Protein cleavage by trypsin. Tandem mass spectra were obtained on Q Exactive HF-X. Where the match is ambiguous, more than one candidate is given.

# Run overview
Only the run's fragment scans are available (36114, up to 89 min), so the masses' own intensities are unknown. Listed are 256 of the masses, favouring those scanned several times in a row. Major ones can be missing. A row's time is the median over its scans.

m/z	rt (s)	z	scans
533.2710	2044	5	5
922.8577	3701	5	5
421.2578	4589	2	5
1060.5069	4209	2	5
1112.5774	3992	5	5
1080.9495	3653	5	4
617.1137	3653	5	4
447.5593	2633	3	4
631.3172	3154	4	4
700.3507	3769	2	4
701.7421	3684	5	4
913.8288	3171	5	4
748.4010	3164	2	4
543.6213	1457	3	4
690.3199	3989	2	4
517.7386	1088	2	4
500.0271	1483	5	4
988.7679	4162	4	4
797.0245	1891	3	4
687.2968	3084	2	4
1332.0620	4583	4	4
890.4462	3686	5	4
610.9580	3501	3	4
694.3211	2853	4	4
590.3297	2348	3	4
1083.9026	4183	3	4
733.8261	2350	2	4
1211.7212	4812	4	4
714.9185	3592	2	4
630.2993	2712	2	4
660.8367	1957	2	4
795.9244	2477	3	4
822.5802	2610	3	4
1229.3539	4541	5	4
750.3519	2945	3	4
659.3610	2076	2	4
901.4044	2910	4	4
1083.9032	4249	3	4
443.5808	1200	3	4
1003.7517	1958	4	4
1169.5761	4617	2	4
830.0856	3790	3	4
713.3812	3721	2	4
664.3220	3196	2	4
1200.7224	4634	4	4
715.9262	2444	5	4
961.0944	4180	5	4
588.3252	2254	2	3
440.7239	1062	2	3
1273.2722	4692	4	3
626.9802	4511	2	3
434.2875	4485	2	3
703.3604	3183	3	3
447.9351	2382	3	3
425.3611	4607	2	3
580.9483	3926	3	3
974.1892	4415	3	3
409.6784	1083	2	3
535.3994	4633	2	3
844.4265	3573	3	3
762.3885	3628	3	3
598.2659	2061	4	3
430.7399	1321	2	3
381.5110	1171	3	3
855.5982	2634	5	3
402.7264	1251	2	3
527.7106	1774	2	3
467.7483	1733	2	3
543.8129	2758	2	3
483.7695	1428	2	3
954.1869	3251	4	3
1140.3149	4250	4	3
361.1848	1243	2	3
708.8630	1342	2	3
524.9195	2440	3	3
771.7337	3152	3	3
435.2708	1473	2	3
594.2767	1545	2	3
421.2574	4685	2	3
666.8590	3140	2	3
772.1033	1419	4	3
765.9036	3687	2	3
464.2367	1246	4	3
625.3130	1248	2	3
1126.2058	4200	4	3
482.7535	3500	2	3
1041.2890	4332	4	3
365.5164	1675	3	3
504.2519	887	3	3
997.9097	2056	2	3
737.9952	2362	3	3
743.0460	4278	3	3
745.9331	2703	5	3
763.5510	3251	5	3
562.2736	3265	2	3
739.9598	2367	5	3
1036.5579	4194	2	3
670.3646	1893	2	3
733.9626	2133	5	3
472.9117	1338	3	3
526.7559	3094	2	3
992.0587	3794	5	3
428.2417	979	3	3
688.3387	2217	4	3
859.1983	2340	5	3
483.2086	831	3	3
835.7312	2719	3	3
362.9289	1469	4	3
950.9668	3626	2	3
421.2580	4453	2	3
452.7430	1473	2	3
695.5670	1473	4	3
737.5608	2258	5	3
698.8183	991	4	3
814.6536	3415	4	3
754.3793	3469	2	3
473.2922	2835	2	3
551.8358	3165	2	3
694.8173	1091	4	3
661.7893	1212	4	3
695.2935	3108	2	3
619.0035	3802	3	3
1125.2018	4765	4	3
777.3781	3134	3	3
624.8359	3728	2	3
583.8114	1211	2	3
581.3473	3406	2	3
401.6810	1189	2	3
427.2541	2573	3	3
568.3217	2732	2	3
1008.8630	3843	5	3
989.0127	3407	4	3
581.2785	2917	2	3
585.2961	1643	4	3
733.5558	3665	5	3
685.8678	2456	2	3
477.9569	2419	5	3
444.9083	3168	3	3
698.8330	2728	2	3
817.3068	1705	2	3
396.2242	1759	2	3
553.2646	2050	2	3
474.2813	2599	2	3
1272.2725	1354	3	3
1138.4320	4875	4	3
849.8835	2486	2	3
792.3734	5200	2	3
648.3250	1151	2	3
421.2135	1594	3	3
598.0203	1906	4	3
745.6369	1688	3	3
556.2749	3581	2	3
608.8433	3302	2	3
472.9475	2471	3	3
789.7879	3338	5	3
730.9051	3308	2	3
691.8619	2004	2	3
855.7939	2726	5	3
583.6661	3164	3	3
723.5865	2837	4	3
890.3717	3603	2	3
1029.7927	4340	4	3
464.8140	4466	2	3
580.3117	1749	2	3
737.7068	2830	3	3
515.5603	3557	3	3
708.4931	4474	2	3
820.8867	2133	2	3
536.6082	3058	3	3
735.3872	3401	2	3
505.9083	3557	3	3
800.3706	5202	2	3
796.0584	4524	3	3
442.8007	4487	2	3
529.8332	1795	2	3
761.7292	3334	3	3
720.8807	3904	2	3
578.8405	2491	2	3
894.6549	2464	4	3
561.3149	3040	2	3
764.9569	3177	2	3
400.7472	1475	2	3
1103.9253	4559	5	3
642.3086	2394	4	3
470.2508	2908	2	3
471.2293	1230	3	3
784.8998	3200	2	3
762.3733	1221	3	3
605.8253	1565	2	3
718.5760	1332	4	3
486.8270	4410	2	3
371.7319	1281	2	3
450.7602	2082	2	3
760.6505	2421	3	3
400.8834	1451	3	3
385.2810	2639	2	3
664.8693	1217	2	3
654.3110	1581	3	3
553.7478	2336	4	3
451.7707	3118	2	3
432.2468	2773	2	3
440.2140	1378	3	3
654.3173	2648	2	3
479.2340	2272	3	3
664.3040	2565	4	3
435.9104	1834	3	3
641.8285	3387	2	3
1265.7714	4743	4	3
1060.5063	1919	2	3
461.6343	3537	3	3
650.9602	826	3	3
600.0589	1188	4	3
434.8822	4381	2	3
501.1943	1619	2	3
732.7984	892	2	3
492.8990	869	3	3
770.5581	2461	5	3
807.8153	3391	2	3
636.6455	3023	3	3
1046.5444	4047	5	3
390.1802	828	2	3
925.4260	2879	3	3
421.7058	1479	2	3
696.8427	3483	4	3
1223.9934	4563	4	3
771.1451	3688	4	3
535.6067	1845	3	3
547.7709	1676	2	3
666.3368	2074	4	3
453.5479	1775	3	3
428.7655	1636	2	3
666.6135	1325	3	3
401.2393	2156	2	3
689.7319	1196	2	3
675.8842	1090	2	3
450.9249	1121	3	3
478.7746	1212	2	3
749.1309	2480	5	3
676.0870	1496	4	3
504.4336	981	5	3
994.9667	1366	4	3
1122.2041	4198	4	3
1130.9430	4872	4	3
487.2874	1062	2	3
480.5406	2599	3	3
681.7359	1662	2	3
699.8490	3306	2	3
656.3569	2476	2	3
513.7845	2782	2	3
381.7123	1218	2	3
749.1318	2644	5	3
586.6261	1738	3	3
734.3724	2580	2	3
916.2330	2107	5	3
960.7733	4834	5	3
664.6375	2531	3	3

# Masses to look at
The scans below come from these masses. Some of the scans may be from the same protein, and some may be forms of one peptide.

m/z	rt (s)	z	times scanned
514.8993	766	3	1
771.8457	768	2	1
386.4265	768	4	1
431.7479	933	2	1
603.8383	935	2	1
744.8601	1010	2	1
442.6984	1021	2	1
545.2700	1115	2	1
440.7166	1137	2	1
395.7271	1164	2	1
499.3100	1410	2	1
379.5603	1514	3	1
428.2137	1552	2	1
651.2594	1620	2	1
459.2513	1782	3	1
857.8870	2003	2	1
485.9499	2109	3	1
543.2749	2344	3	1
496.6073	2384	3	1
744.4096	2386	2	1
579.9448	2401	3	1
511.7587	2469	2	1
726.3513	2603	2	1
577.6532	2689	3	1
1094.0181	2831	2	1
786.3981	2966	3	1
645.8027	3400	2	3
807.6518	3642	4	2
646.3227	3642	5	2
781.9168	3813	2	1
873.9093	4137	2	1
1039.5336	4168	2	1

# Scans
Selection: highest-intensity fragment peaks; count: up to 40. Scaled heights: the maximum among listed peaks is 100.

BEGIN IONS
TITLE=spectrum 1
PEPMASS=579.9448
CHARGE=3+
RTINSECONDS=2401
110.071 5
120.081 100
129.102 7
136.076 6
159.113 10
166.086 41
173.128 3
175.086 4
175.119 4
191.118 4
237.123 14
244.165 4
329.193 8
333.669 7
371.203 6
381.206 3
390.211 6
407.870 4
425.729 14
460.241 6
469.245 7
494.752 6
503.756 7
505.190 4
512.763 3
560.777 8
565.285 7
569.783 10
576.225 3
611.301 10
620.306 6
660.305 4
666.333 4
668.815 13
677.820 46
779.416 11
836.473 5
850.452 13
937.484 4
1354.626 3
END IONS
Peaks accounted for: {"120.081": "b2-NH3++", "677.820": "b13++", "166.086": "y1", "425.729": "b8++", "237.123": "y2", "850.452": "b8", "668.815": "b13-H2O++", "779.416": "b7", "569.783": "b11++", "611.301": "b12-H2O++", "560.777": "b11-H2O++", "503.756": "b10-H2O++", "469.245": "b9++", "565.285": "b5", "333.669": "b6++", "460.241": "b9-H2O++", "371.203": "b3", "390.211": "b7++", "620.306": "b12++", "110.071": "imm H", "937.484": "b9", "666.333": "b6", "1354.626": "b13", "512.763": "b10++", "381.206": "b7-H2O++"}
First choice: RVDGHTLASSNTDFAF, probability 99%

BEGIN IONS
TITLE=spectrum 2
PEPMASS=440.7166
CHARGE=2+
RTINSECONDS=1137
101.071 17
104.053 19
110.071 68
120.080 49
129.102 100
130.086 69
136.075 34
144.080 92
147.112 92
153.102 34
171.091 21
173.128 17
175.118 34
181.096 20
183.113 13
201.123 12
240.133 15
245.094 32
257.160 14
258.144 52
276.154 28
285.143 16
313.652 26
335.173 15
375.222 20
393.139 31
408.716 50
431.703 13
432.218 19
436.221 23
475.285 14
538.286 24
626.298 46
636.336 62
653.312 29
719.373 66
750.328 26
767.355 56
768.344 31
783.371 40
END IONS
Peaks accounted for: {"129.102": "y1-H2O", "147.112": "y1", "130.086": "y1-NH3", "719.373": "y7-CH4SO", "636.336": "y6", "408.716": "precursor-CH4SO++", "783.371": "y7", "245.094": "b2", "436.221": "y4", "181.096": "b2-CH4SO", "104.053": "imm M", "335.173": "y3"}
First choice: PM(+15.99)SLTGMK, probability 99%

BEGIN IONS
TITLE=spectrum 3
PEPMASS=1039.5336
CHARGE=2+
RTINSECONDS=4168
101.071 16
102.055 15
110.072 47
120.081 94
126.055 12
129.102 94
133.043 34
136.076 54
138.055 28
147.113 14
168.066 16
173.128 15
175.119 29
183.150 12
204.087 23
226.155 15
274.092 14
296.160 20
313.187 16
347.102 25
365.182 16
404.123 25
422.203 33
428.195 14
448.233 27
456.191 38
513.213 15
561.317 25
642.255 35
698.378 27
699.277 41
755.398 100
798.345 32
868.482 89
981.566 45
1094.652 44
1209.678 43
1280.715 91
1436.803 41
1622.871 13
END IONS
Peaks accounted for: {"755.398": "y6", "1280.715": "y11", "868.482": "y7", "110.072": "imm H", "981.566": "y8", "1094.652": "y9", "1209.678": "y10", "699.277": "b7", "1436.803": "y13", "456.191": "b4", "642.255": "b6", "133.043": "imm C(cam)", "798.345": "b8", "175.119": "y1", "448.233": "y3", "698.378": "y5", "561.317": "y4", "347.102": "C(+57.02)GE internal", "404.123": "C(+57.02)GEG internal", "296.160": "b3", "101.071": "imm Q", "513.213": "b5", "102.055": "imm E", "428.195": "a4", "1622.871": "y15"}
First choice: (-17.03)-QLAC(+57.02)GEGVADLIIGHLC(+57.02)IR, probability 99%

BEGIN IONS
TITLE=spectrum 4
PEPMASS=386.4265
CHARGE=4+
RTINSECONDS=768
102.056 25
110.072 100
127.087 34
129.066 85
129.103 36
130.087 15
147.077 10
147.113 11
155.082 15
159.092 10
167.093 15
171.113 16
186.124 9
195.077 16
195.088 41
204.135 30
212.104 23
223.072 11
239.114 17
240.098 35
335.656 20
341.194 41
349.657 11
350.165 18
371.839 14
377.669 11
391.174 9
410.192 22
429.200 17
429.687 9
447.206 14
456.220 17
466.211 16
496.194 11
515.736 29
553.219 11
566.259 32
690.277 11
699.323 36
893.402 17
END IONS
Peaks accounted for: {"110.072": "imm H", "195.088": "HG internal", "341.194": "y3", "699.323": "y6", "129.103": "y1-H2O", "240.098": "b2-H2O", "127.087": "GP-CO internal", "566.259": "y10++", "204.135": "y2", "515.736": "y9++", "102.056": "a1", "410.192": "y11+++", "350.165": "y6++", "893.402": "y8", "429.200": "y12+++", "239.114": "TH internal", "456.220": "y4", "167.093": "HG-CO internal", "155.082": "GP internal", "130.087": "y1-NH3", "447.206": "y8++", "147.113": "y1", "496.194": "HGWD internal", "159.092": "imm W", "186.124": "y2-H2O"}
First choice: EQGPTHGHGWDHGK, probability 99%

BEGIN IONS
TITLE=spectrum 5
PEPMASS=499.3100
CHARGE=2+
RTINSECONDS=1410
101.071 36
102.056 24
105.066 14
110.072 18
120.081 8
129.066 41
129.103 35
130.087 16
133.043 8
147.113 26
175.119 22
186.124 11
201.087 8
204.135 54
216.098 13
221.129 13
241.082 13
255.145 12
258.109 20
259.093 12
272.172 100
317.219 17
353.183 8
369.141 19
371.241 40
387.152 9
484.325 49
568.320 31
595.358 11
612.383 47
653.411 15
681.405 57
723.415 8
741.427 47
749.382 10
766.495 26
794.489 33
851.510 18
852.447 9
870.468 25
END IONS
Peaks accounted for: {"681.405": "b6", "204.135": "y2", "129.103": "y1-H2O", "794.489": "b7", "568.320": "b5", "766.495": "a7", "147.113": "y1", "851.510": "b8", "317.219": "y3", "130.087": "y1-NH3", "653.411": "a6", "186.124": "y2-H2O"}
First choice: RNPSLLLGK, probability 99%

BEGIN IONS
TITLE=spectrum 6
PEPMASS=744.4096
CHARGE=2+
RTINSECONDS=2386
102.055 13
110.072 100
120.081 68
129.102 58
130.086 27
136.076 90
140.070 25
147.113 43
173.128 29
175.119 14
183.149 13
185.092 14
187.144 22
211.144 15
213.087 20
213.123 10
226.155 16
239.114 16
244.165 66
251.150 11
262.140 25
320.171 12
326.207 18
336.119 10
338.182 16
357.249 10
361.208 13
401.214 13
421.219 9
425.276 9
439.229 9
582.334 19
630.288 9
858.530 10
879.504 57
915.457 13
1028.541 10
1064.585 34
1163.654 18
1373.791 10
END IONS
Peaks accounted for: {"110.072": "imm H", "136.076": "imm Y", "129.102": "y1-H2O", "147.113": "y1", "173.128": "a2", "130.086": "y1-NH3", "262.140": "y2", "361.208": "y3", "102.055": "imm E", "915.457": "b8", "1028.541": "b9", "858.530": "y8", "630.288": "b5"}
First choice: ISEYHLTALVVDK, probability 99%

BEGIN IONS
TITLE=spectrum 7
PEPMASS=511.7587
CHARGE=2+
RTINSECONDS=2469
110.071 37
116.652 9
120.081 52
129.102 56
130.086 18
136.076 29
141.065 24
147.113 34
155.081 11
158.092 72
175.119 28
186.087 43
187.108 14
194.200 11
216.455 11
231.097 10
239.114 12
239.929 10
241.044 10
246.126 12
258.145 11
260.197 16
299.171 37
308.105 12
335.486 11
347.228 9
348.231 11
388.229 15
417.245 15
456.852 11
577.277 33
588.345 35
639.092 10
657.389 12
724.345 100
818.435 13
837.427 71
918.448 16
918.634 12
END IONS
Peaks accounted for: {"724.345": "y5", "158.092": "a2", "837.427": "y6", "120.081": "imm F", "186.087": "b2", "299.171": "b3", "577.277": "y4", "175.119": "y1", "417.245": "y3", "308.105": "FC(+57.02) internal"}
First choice: NALFC(+57.02)LER, probability 99%

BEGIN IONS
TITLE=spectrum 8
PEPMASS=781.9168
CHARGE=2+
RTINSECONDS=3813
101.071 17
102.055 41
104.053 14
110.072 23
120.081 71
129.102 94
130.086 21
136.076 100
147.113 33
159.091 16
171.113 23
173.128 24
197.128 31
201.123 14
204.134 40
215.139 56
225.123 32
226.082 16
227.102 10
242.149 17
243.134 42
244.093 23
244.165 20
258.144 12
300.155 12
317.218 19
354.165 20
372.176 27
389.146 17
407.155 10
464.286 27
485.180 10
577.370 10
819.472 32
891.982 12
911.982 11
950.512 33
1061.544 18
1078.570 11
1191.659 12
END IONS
Peaks accounted for: {"129.102": "y1-H2O", "120.081": "imm F", "215.139": "a2", "243.134": "b2", "102.055": "a1", "204.134": "y2", "147.113": "y1", "950.512": "y9", "819.472": "y8", "225.123": "b2-H2O", "372.176": "b3", "464.286": "y4", "171.113": "IG internal", "130.086": "y1-NH3", "354.165": "b3-H2O", "317.218": "y3", "1061.544": "y10-NH3", "242.149": "LQ internal", "101.071": "imm Q", "104.053": "imm M", "1191.659": "y11", "1078.570": "y10", "577.370": "y5"}
First choice: ELELQMGNALFIGK, probability 99%

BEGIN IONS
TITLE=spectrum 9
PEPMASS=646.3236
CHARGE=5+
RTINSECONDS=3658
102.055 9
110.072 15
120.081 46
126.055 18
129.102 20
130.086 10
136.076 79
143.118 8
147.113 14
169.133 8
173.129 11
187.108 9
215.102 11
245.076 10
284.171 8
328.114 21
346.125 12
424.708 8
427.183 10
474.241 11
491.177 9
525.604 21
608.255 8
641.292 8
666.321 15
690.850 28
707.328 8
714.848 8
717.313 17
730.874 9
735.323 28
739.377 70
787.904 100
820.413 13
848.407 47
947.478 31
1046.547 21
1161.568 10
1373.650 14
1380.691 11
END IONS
Peaks accounted for: {"787.904": "y13++", "136.076": "imm Y", "739.377": "y12++", "848.407": "b7", "120.081": "imm F", "947.478": "b8", "735.323": "b6", "690.850": "y11++", "525.604": "y13+++", "328.114": "DET-H2O internal", "1046.547": "b9", "129.102": "y1-H2O", "717.313": "b6-H2O", "110.072": "imm H", "147.113": "y1", "1373.650": "b12-H2O", "820.413": "a7", "346.125": "DET internal", "1380.691": "y11", "474.241": "b8++", "215.102": "VD internal", "245.076": "DE internal", "130.086": "y1-NH3", "1161.568": "b10", "102.055": "imm E", "187.108": "VD-CO internal", "284.171": "y2", "641.292": "PPPFSD internal", "707.328": "a6", "424.708": "b7++"}
First choice: RPC(+57.02)FSSLVVDETYVPPPFSDDKFIFHK, probability 90%

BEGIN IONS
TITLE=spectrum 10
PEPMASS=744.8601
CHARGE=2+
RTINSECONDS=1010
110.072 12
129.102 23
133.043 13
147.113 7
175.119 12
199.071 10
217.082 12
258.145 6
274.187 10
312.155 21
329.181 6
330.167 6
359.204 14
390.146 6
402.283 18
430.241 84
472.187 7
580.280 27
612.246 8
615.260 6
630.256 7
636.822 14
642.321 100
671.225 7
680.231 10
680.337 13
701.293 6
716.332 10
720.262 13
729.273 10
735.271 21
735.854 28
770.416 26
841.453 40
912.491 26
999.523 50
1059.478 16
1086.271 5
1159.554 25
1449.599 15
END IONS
Peaks accounted for: {"642.321": "y6", "430.241": "y4", "999.523": "y10", "841.453": "y8", "735.854": "precursor-H2O++", "580.280": "y11++", "770.416": "y7", "912.491": "y9", "1159.554": "y11", "312.155": "b3-H2O", "1059.478": "b10", "636.822": "y12++", "359.204": "y3", "133.043": "imm C(cam)", "680.337": "y13++", "217.082": "b2", "175.119": "y1", "199.071": "b2-H2O", "630.256": "b6-H2O", "472.187": "b4-H2O", "390.146": "C(+57.02)SAA internal", "701.293": "b7-H2O", "330.167": "b3"}
First choice: ESLC(+57.02)SAAKPDAPSR, probability 99%

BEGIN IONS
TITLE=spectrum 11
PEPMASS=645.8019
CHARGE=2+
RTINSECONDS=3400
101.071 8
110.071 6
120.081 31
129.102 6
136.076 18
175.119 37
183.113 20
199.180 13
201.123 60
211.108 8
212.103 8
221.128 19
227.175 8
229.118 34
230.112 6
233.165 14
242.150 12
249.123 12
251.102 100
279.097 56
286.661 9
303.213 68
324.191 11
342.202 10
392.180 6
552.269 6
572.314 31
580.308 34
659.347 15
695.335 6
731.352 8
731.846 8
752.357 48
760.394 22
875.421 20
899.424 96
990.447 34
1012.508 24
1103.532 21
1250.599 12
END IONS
Peaks accounted for: {"251.102": "a2", "899.424": "y7", "279.097": "b2", "752.357": "y6", "175.119": "y1", "580.308": "y4", "120.081": "imm F", "1012.508": "y8", "136.076": "imm Y", "392.180": "b3", "695.335": "y5"}
First choice: DYIFGDYIER, probability 99%

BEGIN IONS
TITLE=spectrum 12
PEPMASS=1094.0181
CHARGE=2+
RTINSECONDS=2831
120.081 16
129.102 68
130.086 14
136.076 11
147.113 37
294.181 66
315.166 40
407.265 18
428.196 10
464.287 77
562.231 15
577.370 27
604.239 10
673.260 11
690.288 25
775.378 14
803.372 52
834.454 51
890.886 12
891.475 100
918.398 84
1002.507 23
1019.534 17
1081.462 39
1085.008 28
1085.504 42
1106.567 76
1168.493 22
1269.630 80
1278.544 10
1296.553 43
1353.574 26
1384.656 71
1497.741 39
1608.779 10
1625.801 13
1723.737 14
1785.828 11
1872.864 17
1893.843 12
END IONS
Peaks accounted for: {"891.475": "y8", "918.398": "b8", "1269.630": "y11", "464.287": "y4", "1106.567": "y10", "1384.656": "y12", "129.102": "y1-H2O", "294.181": "y2", "803.372": "b7", "834.454": "y7", "1296.553": "b11", "1085.504": "precursor-NH3++", "315.166": "b3", "1497.741": "y13", "1081.462": "b9", "147.113": "y1", "1085.008": "precursor-H2O++", "577.370": "y5", "1353.574": "b12", "690.288": "b6", "1002.507": "y9-NH3", "1168.493": "b10", "407.265": "y3", "1019.534": "y9", "1872.864": "y16", "120.081": "imm F", "562.231": "b5", "775.378": "a7", "130.086": "y1-NH3", "1723.737": "b15", "1625.801": "y14", "1893.843": "b17", "890.886": "b16++", "136.076": "imm Y", "673.260": "b6-NH3", "1785.828": "y15", "1278.544": "b11-H2O", "1608.779": "y14-NH3", "428.196": "GPC(+57.02)L internal"}
First choice: KADSC(+57.02)QLDYSQGPC(+57.02)LGLFK, probability 99%

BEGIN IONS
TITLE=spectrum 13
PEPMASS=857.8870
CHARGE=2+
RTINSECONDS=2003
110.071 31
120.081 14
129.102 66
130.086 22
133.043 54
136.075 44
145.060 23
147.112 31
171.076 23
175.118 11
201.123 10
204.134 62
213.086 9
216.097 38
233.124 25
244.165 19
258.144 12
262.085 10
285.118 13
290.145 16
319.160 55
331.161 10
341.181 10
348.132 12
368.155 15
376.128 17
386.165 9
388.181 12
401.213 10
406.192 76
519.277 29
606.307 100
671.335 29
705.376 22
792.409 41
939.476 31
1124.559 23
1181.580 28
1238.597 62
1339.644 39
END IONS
Peaks accounted for: {"606.307": "y6", "406.192": "y4", "129.102": "y1-H2O", "204.134": "y2", "1238.597": "y13", "319.160": "y3", "133.043": "imm C(cam)", "792.409": "y8", "1339.644": "y14", "216.097": "b3", "147.112": "y1", "939.476": "y9", "519.277": "y5", "1181.580": "y12", "145.060": "b2", "1124.559": "y11", "705.376": "y7", "130.086": "y1-NH3", "376.128": "b4", "120.081": "imm F", "388.181": "y4-H2O", "348.132": "a4", "262.085": "C(+57.02)T internal", "201.123": "SL internal"}
First choice: SGAC(+57.02)TGGGQFSVSLSN(+0.98)GK, probability 99%

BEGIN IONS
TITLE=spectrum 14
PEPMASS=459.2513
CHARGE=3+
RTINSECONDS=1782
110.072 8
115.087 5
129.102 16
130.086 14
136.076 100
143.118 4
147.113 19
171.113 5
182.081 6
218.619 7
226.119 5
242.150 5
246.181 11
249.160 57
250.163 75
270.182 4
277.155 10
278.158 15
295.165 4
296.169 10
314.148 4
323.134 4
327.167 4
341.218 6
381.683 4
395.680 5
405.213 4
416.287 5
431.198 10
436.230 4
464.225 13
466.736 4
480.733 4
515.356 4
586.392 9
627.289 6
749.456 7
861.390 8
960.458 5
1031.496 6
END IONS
Peaks accounted for: {"136.076": "imm Y", "147.113": "y1", "129.102": "y1-H2O", "130.086": "y1-NH3", "464.225": "b4", "246.181": "y2", "431.198": "b7++", "586.392": "y6", "861.390": "b7", "110.072": "imm H", "749.456": "y7", "1031.496": "b9", "627.289": "b5", "341.218": "AVAV internal", "171.113": "AV internal", "242.150": "AVA internal", "416.287": "y4", "226.119": "b2", "395.680": "b6++", "960.458": "b8", "436.230": "a4", "314.148": "b5++", "270.182": "VAV internal", "405.213": "YAVA internal", "480.733": "b8++", "143.118": "AV-CO internal", "327.167": "b3", "515.356": "y5"}
First choice: PQTHYYAVAVVK, probability 99%

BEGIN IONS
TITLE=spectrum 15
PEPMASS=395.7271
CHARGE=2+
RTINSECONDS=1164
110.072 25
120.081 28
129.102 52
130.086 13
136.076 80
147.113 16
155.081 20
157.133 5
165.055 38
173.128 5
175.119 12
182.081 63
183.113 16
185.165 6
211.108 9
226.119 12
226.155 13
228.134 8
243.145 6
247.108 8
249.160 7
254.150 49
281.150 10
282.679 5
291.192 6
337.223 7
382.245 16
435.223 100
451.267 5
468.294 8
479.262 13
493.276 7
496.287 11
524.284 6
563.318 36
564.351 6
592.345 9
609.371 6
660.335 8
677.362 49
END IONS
Peaks accounted for: {"435.223": "y4", "136.076": "imm Y", "182.081": "y1", "677.362": "y6", "254.150": "PGV internal", "563.318": "y5", "155.081": "PG internal", "382.245": "KPGV internal", "226.155": "KP internal", "281.150": "y2", "211.108": "b2-NH3", "592.345": "b6-NH3", "660.335": "y6-NH3", "228.134": "b2", "493.276": "b5-NH3", "243.145": "NK internal", "609.371": "b6"}
First choice: LNKPGVY, probability 99%

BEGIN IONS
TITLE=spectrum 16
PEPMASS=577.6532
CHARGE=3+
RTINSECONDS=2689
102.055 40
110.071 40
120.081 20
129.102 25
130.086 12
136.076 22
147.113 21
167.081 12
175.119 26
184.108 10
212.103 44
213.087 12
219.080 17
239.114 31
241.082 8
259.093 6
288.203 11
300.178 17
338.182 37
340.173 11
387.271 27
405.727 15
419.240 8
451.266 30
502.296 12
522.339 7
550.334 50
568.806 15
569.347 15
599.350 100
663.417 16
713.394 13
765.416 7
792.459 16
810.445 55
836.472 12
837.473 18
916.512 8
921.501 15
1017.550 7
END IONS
Peaks accounted for: {"599.350": "y5", "810.445": "y7", "550.334": "b5", "212.103": "PN internal", "110.071": "imm H", "102.055": "imm E", "338.182": "b3", "239.114": "b2", "451.266": "b4", "387.271": "y3", "175.119": "y1", "300.178": "y5++", "663.417": "b6", "792.459": "b7", "921.501": "b8", "405.727": "y7++", "713.394": "y6", "502.296": "y4", "213.087": "PD internal", "288.203": "y2", "184.108": "PN-CO internal", "241.082": "EE-H2O internal", "522.339": "a5", "259.093": "EE internal"}
First choice: THVLVLEEPNPDVLR, probability 99%

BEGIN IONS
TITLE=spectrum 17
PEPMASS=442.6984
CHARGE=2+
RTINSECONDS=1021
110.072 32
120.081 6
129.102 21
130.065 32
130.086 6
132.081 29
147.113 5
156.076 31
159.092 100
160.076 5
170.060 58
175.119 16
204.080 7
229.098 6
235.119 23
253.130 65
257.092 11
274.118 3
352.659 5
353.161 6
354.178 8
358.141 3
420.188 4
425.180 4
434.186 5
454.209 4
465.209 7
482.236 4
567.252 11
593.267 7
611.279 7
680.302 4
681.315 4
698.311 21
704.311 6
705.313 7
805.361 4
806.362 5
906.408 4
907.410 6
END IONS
Peaks accounted for: {"159.092": "imm W", "253.130": "y2", "110.072": "imm H", "156.076": "y1", "235.119": "y2-H2O", "698.311": "y6", "354.178": "y3", "593.267": "y5-H2O", "465.209": "y4-NH3", "611.279": "y5", "434.186": "precursor-NH3++", "680.302": "y6-H2O", "482.236": "y4", "274.118": "b2"}
First choice: WSEQTPH, probability 99%

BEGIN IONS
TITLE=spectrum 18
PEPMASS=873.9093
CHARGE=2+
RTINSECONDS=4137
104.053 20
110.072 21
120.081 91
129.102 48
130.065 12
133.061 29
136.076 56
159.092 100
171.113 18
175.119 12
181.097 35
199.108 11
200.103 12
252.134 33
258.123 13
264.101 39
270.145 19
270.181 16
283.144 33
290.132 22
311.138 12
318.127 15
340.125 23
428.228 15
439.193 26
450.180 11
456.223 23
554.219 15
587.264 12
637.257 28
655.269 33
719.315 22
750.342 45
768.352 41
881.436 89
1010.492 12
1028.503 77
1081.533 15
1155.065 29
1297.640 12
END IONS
Peaks accounted for: {"159.092": "imm W", "120.081": "imm F", "881.436": "b8", "1028.503": "b9", "750.342": "b7-H2O", "768.352": "b7", "264.101": "y2", "181.097": "PT-H2O internal", "655.269": "b6", "252.134": "PTA-H2O internal", "133.061": "y1", "637.257": "b6-H2O", "439.193": "b4", "456.223": "PTAW internal", "340.125": "b3", "719.315": "y6", "290.132": "WM-CO internal", "110.072": "imm H", "104.053": "imm M", "270.145": "PTA internal", "171.113": "PT-CO internal", "554.219": "b5", "318.127": "WM internal", "258.123": "AW internal", "1010.492": "b9-H2O", "1297.640": "b12", "587.264": "PTAWM internal", "199.108": "PT internal", "450.180": "y3"}
First choice: DSHVDTILFPTAWMN, probability 99%

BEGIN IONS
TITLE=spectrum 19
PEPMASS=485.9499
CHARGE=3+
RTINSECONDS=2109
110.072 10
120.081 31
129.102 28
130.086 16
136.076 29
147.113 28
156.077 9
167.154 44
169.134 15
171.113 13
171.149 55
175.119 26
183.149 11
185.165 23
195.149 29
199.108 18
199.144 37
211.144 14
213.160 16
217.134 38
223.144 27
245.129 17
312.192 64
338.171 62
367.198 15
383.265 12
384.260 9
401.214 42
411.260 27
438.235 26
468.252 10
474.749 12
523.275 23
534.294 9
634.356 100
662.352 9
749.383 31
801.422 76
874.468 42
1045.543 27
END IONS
Peaks accounted for: {"801.422": "y6", "171.149": "a2", "401.214": "y6++", "199.144": "b2", "120.081": "imm F", "1045.543": "y8", "175.119": "y1", "523.275": "y8++", "474.749": "y7++"}
First choice: VVVLPFPSK(+57.02)EQR, probability 65%; alternatively VVVLPFPSKE(+57.02)QR, probability 5%

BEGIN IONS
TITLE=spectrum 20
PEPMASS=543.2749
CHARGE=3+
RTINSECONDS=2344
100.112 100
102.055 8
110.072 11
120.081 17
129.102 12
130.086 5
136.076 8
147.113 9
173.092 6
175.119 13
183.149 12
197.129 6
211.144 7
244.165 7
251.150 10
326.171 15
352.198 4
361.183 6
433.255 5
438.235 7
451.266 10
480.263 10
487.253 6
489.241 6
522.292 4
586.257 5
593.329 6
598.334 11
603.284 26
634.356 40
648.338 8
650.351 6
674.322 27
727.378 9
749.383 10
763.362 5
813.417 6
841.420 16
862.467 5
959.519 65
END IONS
Peaks accounted for: {"674.322": "y6", "603.284": "y5", "120.081": "imm F", "841.420": "b7", "175.119": "y1", "598.334": "b5", "110.072": "imm H", "451.266": "b4", "251.150": "b2", "727.378": "b6", "102.055": "imm E", "489.241": "y4", "361.183": "y3", "586.257": "y5-NH3", "433.255": "b4-H2O", "352.198": "b3"}
First choice: HLTVFENLANQADR, probability 99%

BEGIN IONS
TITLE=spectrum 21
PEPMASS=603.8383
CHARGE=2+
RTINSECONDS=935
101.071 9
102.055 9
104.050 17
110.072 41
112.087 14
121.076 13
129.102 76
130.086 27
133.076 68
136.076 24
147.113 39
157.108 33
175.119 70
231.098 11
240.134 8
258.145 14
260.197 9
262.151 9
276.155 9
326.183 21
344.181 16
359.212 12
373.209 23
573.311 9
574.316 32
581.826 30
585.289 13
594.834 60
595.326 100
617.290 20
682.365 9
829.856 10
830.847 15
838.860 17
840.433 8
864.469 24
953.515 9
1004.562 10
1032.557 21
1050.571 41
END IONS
Peaks accounted for: {"595.326": "precursor-NH3++", "175.119": "y1", "594.834": "precursor-H2O++", "1050.571": "y10", "157.108": "y1-H2O", "864.469": "b8", "1032.557": "b10", "326.183": "y3-NH3", "112.087": "imm R-NH3", "1004.562": "a10", "953.515": "y9", "682.365": "y6", "101.071": "imm Q", "840.433": "y8"}
First choice: RPLGTPQNPAR, probability 99%

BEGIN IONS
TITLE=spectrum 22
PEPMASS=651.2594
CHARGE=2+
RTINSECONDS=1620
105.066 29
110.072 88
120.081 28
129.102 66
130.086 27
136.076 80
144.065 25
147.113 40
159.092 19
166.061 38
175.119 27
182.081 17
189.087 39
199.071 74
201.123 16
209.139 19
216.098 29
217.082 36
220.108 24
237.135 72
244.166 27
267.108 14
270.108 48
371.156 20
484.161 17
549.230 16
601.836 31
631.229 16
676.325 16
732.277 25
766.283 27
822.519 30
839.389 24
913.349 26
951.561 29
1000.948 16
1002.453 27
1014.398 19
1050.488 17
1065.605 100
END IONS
Peaks accounted for: {"110.072": "imm H", "136.076": "imm Y", "199.071": "b2-H2O", "270.108": "b3-H2O", "189.087": "a2", "217.082": "b2", "120.081": "imm F", "766.283": "y6", "913.349": "y7", "371.156": "b4-H2O", "1014.398": "y8", "484.161": "GC(+57.02)HE internal", "182.081": "y1", "549.230": "y4"}
First choice: DTATFGC(+57.02)HETY, probability 99%

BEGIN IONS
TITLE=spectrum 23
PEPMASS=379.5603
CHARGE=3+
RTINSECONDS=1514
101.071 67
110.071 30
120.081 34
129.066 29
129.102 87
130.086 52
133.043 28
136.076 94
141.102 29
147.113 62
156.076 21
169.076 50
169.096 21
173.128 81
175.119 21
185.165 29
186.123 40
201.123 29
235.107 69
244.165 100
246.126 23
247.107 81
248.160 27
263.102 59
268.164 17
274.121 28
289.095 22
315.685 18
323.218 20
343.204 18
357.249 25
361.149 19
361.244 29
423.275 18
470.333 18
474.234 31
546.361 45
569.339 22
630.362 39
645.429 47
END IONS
Peaks accounted for: {"136.076": "imm Y", "129.102": "y1-H2O", "101.071": "a1", "147.113": "y1", "130.086": "y1-NH3", "645.429": "y5", "546.361": "y4", "474.234": "b4-H2O", "361.244": "y3", "274.121": "b2-H2O", "248.160": "y2", "323.218": "y5++", "361.149": "b3-H2O", "423.275": "y7++"}
First choice: QYSLVK(+57.02)ITK, probability 90%

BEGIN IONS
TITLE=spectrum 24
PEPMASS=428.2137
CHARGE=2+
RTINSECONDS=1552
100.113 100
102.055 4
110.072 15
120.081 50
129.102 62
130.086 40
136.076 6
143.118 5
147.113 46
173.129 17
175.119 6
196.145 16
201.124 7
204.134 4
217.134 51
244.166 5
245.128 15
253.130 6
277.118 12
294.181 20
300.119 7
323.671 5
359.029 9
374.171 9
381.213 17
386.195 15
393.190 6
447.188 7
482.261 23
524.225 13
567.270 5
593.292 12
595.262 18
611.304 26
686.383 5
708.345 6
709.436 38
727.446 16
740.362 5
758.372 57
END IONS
Peaks accounted for: {"129.102": "y1-H2O", "758.372": "y6", "217.134": "a2", "120.081": "imm F", "147.113": "y1", "130.086": "y1-NH3", "611.304": "y5", "482.261": "y4", "294.181": "y2", "381.213": "y3", "245.128": "b2", "277.118": "FE internal", "593.292": "y5-H2O", "374.171": "b3", "740.362": "y6-H2O", "102.055": "imm E"}
First choice: PFETSFK, probability 99%

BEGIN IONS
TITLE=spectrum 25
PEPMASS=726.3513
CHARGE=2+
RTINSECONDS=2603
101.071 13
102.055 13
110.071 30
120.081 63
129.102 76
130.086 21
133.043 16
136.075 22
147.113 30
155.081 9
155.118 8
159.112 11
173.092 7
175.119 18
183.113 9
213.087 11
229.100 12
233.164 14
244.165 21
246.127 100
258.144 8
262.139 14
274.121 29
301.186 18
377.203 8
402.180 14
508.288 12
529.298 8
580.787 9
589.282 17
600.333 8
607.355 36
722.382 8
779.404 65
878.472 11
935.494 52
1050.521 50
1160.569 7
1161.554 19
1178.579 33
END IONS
Peaks accounted for: {"246.127": "a2", "779.404": "y7", "120.081": "imm F", "935.494": "y9", "1050.521": "y10", "607.355": "y5", "1178.579": "y11", "274.121": "b2", "1161.554": "y11-NH3", "175.119": "y1", "133.043": "a1", "402.180": "b3", "101.071": "imm Q", "508.288": "y4", "878.472": "y8", "580.787": "y11-H2O++", "722.382": "y6", "1160.569": "y11-H2O"}
First choice: C(+57.02)LQDGVGDVSFVR, probability 99%

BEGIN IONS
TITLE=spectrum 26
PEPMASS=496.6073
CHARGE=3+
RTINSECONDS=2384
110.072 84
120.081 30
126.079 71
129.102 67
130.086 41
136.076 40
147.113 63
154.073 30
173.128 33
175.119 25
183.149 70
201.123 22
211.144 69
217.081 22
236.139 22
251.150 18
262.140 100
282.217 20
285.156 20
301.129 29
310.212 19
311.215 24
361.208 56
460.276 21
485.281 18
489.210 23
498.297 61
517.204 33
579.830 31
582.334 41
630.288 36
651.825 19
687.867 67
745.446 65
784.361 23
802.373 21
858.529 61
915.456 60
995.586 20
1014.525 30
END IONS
Same neutral mass as scan 6, in a different charge state and at about the same time. Recurring here: scan 6's b5, b8, y1, y2, y3 and y8.
Peaks accounted for: {"262.140": "y2", "110.072": "imm H", "129.102": "y1-H2O", "687.867": "y12++", "745.446": "y7", "147.113": "y1", "858.529": "y8", "498.297": "y9++", "915.456": "b8", "361.208": "y3", "130.086": "y1-NH3", "136.076": "imm Y", "630.288": "b5", "517.204": "SEYH internal", "173.128": "a2", "579.830": "y10++", "301.129": "YH internal", "201.123": "b2", "217.081": "SE internal", "460.276": "y4", "995.586": "y9", "251.150": "HL internal"}
First choice: ISEYHLTALVVDK, probability 99%

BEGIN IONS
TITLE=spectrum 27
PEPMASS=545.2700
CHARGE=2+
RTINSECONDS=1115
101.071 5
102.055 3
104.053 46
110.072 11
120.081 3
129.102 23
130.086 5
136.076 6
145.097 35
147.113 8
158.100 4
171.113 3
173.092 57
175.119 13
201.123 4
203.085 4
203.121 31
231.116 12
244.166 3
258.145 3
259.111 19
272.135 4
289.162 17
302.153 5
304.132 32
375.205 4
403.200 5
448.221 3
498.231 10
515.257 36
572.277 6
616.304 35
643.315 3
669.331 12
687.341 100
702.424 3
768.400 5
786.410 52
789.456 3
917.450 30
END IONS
Peaks accounted for: {"687.341": "y6", "173.092": "b2", "786.410": "y7", "104.053": "imm M", "515.257": "y4", "616.304": "y5", "145.097": "a2", "304.132": "b3", "203.121": "MV-CO internal", "917.450": "y8", "289.162": "y2", "175.119": "y1", "231.116": "MV internal", "669.331": "y6-H2O", "498.231": "y4-NH3", "302.153": "AMV internal", "403.200": "b4", "768.400": "y7-H2O", "375.205": "a4", "203.085": "AM internal", "272.135": "y2-NH3", "102.055": "imm E", "171.113": "VA internal"}
First choice: TAMVATPENR, probability 99%

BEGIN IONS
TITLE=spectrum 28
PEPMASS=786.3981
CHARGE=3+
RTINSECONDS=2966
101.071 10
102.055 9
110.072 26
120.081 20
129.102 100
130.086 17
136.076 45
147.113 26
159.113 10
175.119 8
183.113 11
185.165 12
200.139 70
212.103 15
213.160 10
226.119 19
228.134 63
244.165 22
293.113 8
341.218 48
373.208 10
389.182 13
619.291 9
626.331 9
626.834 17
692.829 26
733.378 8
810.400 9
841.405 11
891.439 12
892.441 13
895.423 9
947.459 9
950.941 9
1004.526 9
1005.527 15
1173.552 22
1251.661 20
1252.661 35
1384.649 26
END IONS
Peaks accounted for: {"129.102": "y1-H2O", "200.139": "a2", "228.134": "b2", "341.218": "b3", "136.076": "imm Y", "110.072": "imm H", "1384.649": "y12", "692.829": "y12++", "147.113": "y1", "1173.552": "y10", "130.086": "y1-NH3", "212.103": "PN internal", "185.165": "LV-CO internal", "213.160": "LV internal", "101.071": "imm Q", "947.459": "y8", "810.400": "y7", "102.055": "imm E", "950.941": "y16-NH3++", "895.423": "y15++", "293.113": "YE internal"}
First choice: NILVQLYEPNPEHSGYLNEK, probability 90%

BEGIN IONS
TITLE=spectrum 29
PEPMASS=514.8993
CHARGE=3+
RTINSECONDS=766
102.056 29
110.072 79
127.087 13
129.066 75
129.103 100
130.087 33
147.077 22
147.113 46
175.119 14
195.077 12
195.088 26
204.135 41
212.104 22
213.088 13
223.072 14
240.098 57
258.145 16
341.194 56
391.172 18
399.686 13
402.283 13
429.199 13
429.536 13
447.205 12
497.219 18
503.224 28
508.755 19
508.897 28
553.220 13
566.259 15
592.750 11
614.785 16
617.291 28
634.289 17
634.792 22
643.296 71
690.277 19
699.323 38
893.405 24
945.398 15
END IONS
Same neutral mass as scan 4, at another charge and at about the same time. The peaks in common include that scan's y1, y2, y3, y6, y8, y8++, y10++ and y12+++.
Peaks accounted for: {"129.103": "y1-H2O", "110.072": "imm H", "643.296": "y12++", "240.098": "b2-H2O", "341.194": "y3", "147.113": "y1", "204.135": "y2", "699.323": "y6", "130.087": "y1-NH3", "102.056": "a1", "508.897": "precursor-H2O+++", "195.088": "HG internal", "893.405": "y8", "634.792": "y12-H2O++ isotope", "634.289": "y12-H2O++", "614.785": "y11++", "566.259": "y10++", "429.536": "y12+++ isotope", "429.199": "y12+++", "447.205": "y8++", "592.750": "b11-H2O++"}
First choice: EQGPTHGHGWDHGK, probability 99%

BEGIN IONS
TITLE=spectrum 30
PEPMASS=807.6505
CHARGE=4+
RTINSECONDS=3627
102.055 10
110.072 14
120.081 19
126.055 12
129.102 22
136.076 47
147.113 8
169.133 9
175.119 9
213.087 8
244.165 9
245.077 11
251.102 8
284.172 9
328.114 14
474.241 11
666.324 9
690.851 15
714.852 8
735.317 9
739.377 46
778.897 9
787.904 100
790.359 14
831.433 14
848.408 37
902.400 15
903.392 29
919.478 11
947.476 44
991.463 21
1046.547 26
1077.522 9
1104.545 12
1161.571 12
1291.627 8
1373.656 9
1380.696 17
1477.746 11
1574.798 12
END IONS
The same neutral mass as scan 9, at another charge. The peaks in common include that scan's b9, b10, y1, y2, y11, y11++, y12++ and y13++.
Peaks accounted for: {"787.904": "y13++", "136.076": "imm Y", "739.377": "y12++", "947.476": "b8", "848.408": "b7", "1046.547": "b9", "129.102": "y1-H2O", "120.081": "imm F", "1380.696": "y11", "690.851": "y11++", "110.072": "imm H", "1574.798": "y13", "1161.571": "b10", "1477.746": "y12", "474.241": "b8++", "919.478": "a8", "245.077": "DE internal", "102.055": "imm E", "778.897": "y13-H2O++", "1373.656": "b12-H2O", "735.317": "b6", "284.172": "y2", "147.113": "y1"}
First choice: RPC(+57.02)FSSLVVDETYVPPPFSDDKFIFHK, probability 90%

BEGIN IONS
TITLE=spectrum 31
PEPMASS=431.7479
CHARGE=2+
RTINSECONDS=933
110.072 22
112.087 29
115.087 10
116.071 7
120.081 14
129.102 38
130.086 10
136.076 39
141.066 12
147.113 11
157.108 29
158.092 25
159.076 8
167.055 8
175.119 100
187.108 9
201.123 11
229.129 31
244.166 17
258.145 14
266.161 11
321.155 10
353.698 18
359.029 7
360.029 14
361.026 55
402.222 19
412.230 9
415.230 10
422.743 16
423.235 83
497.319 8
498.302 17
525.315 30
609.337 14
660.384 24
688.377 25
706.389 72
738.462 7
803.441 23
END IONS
Peaks accounted for: {"175.119": "y1", "423.235": "precursor-NH3++", "706.389": "y6", "136.076": "imm Y", "525.315": "b5", "157.108": "y1-H2O", "112.087": "imm R-NH3", "158.092": "y1-NH3", "688.377": "b6", "660.384": "a6", "353.698": "y6++", "422.743": "precursor-H2O++", "609.337": "y5", "141.066": "SA-H2O internal", "321.155": "y2-NH3", "412.230": "b4", "497.319": "a5", "159.076": "SA internal"}
First choice: RPSALYR, probability 90%

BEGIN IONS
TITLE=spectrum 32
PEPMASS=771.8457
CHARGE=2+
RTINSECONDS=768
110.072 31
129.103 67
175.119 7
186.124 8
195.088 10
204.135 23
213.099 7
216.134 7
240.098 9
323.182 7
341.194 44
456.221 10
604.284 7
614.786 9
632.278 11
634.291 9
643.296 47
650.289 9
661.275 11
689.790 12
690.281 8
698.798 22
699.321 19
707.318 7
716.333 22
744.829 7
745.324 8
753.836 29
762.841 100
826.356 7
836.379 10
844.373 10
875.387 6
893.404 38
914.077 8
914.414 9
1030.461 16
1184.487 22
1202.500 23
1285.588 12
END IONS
Same neutral mass as scan 4, in a different charge state and at about the same time. Shared peaks include that scan's y2, y3, y4, y6 and y8.
Peaks accounted for: {"762.841": "precursor-H2O++", "129.103": "y1-H2O", "643.296": "y12++", "341.194": "y3", "893.404": "y8", "110.072": "imm H", "1202.500": "b11", "204.135": "y2", "698.798": "b13++", "1184.487": "b11-H2O", "699.321": "y6", "1030.461": "y9", "1285.588": "y12", "689.790": "b13-H2O++", "661.275": "b12-H2O++", "632.278": "b6-H2O", "836.379": "y7", "195.088": "HG internal", "844.373": "b8", "456.221": "y4", "240.098": "b2-H2O", "650.289": "b6", "634.291": "y12-H2O++", "614.786": "y11++", "186.124": "y2-H2O", "690.281": "b7-NH3", "323.182": "y3-H2O", "826.356": "b8-H2O", "707.318": "b7", "875.387": "y8-H2O"}
First choice: EQGPTHGHGWDHGK, probability 99%

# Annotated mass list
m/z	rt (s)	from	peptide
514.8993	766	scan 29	EQGPTHGHGWDHGK
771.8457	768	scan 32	EQGPTHGHGWDHGK
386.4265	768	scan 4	EQGPTHGHGWDHGK
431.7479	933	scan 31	RPSALYR
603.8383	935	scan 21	RPLGTPQNPAR
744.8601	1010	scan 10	ESLC(+57.02)SAAKPDAPSR
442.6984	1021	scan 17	WSEQTPH
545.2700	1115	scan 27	TAMVATPENR
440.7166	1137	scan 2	PM(+15.99)SLTGMK
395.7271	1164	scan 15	LNKPGVY
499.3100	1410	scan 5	RNPSLLLGK
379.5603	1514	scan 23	QYSLVK(+57.02)ITK
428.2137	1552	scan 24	PFETSFK
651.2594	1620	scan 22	DTATFGC(+57.02)HETY
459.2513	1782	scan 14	PQTHYYAVAVVK
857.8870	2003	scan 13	SGAC(+57.02)TGGGQFSVSLSN(+0.98)GK
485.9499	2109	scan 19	VVVLPFPSK(+57.02)EQR (uncertain)
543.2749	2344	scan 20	HLTVFENLANQADR
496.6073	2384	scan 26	ISEYHLTALVVDK
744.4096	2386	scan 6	ISEYHLTALVVDK
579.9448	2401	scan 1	RVDGHTLASSNTDFAF
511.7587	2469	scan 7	NALFC(+57.02)LER
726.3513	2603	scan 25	C(+57.02)LQDGVGDVSFVR
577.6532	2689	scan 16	THVLVLEEPNPDVLR
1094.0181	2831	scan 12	KADSC(+57.02)QLDYSQGPC(+57.02)LGLFK
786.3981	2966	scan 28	NILVQLYEPNPEHSGYLNEK
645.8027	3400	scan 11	DYIFGDYIER
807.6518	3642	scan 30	RPC(+57.02)FSSLVVDETYVPPPFSDDKFIFHK
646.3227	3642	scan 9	RPC(+57.02)FSSLVVDETYVPPPFSDDKFIFHK
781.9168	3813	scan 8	ELELQMGNALFIGK
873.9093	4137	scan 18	DSHVDTILFPTAWMN
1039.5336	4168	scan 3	(-17.03)-QLAC(+57.02)GEGVADLIIGHLC(+57.02)IR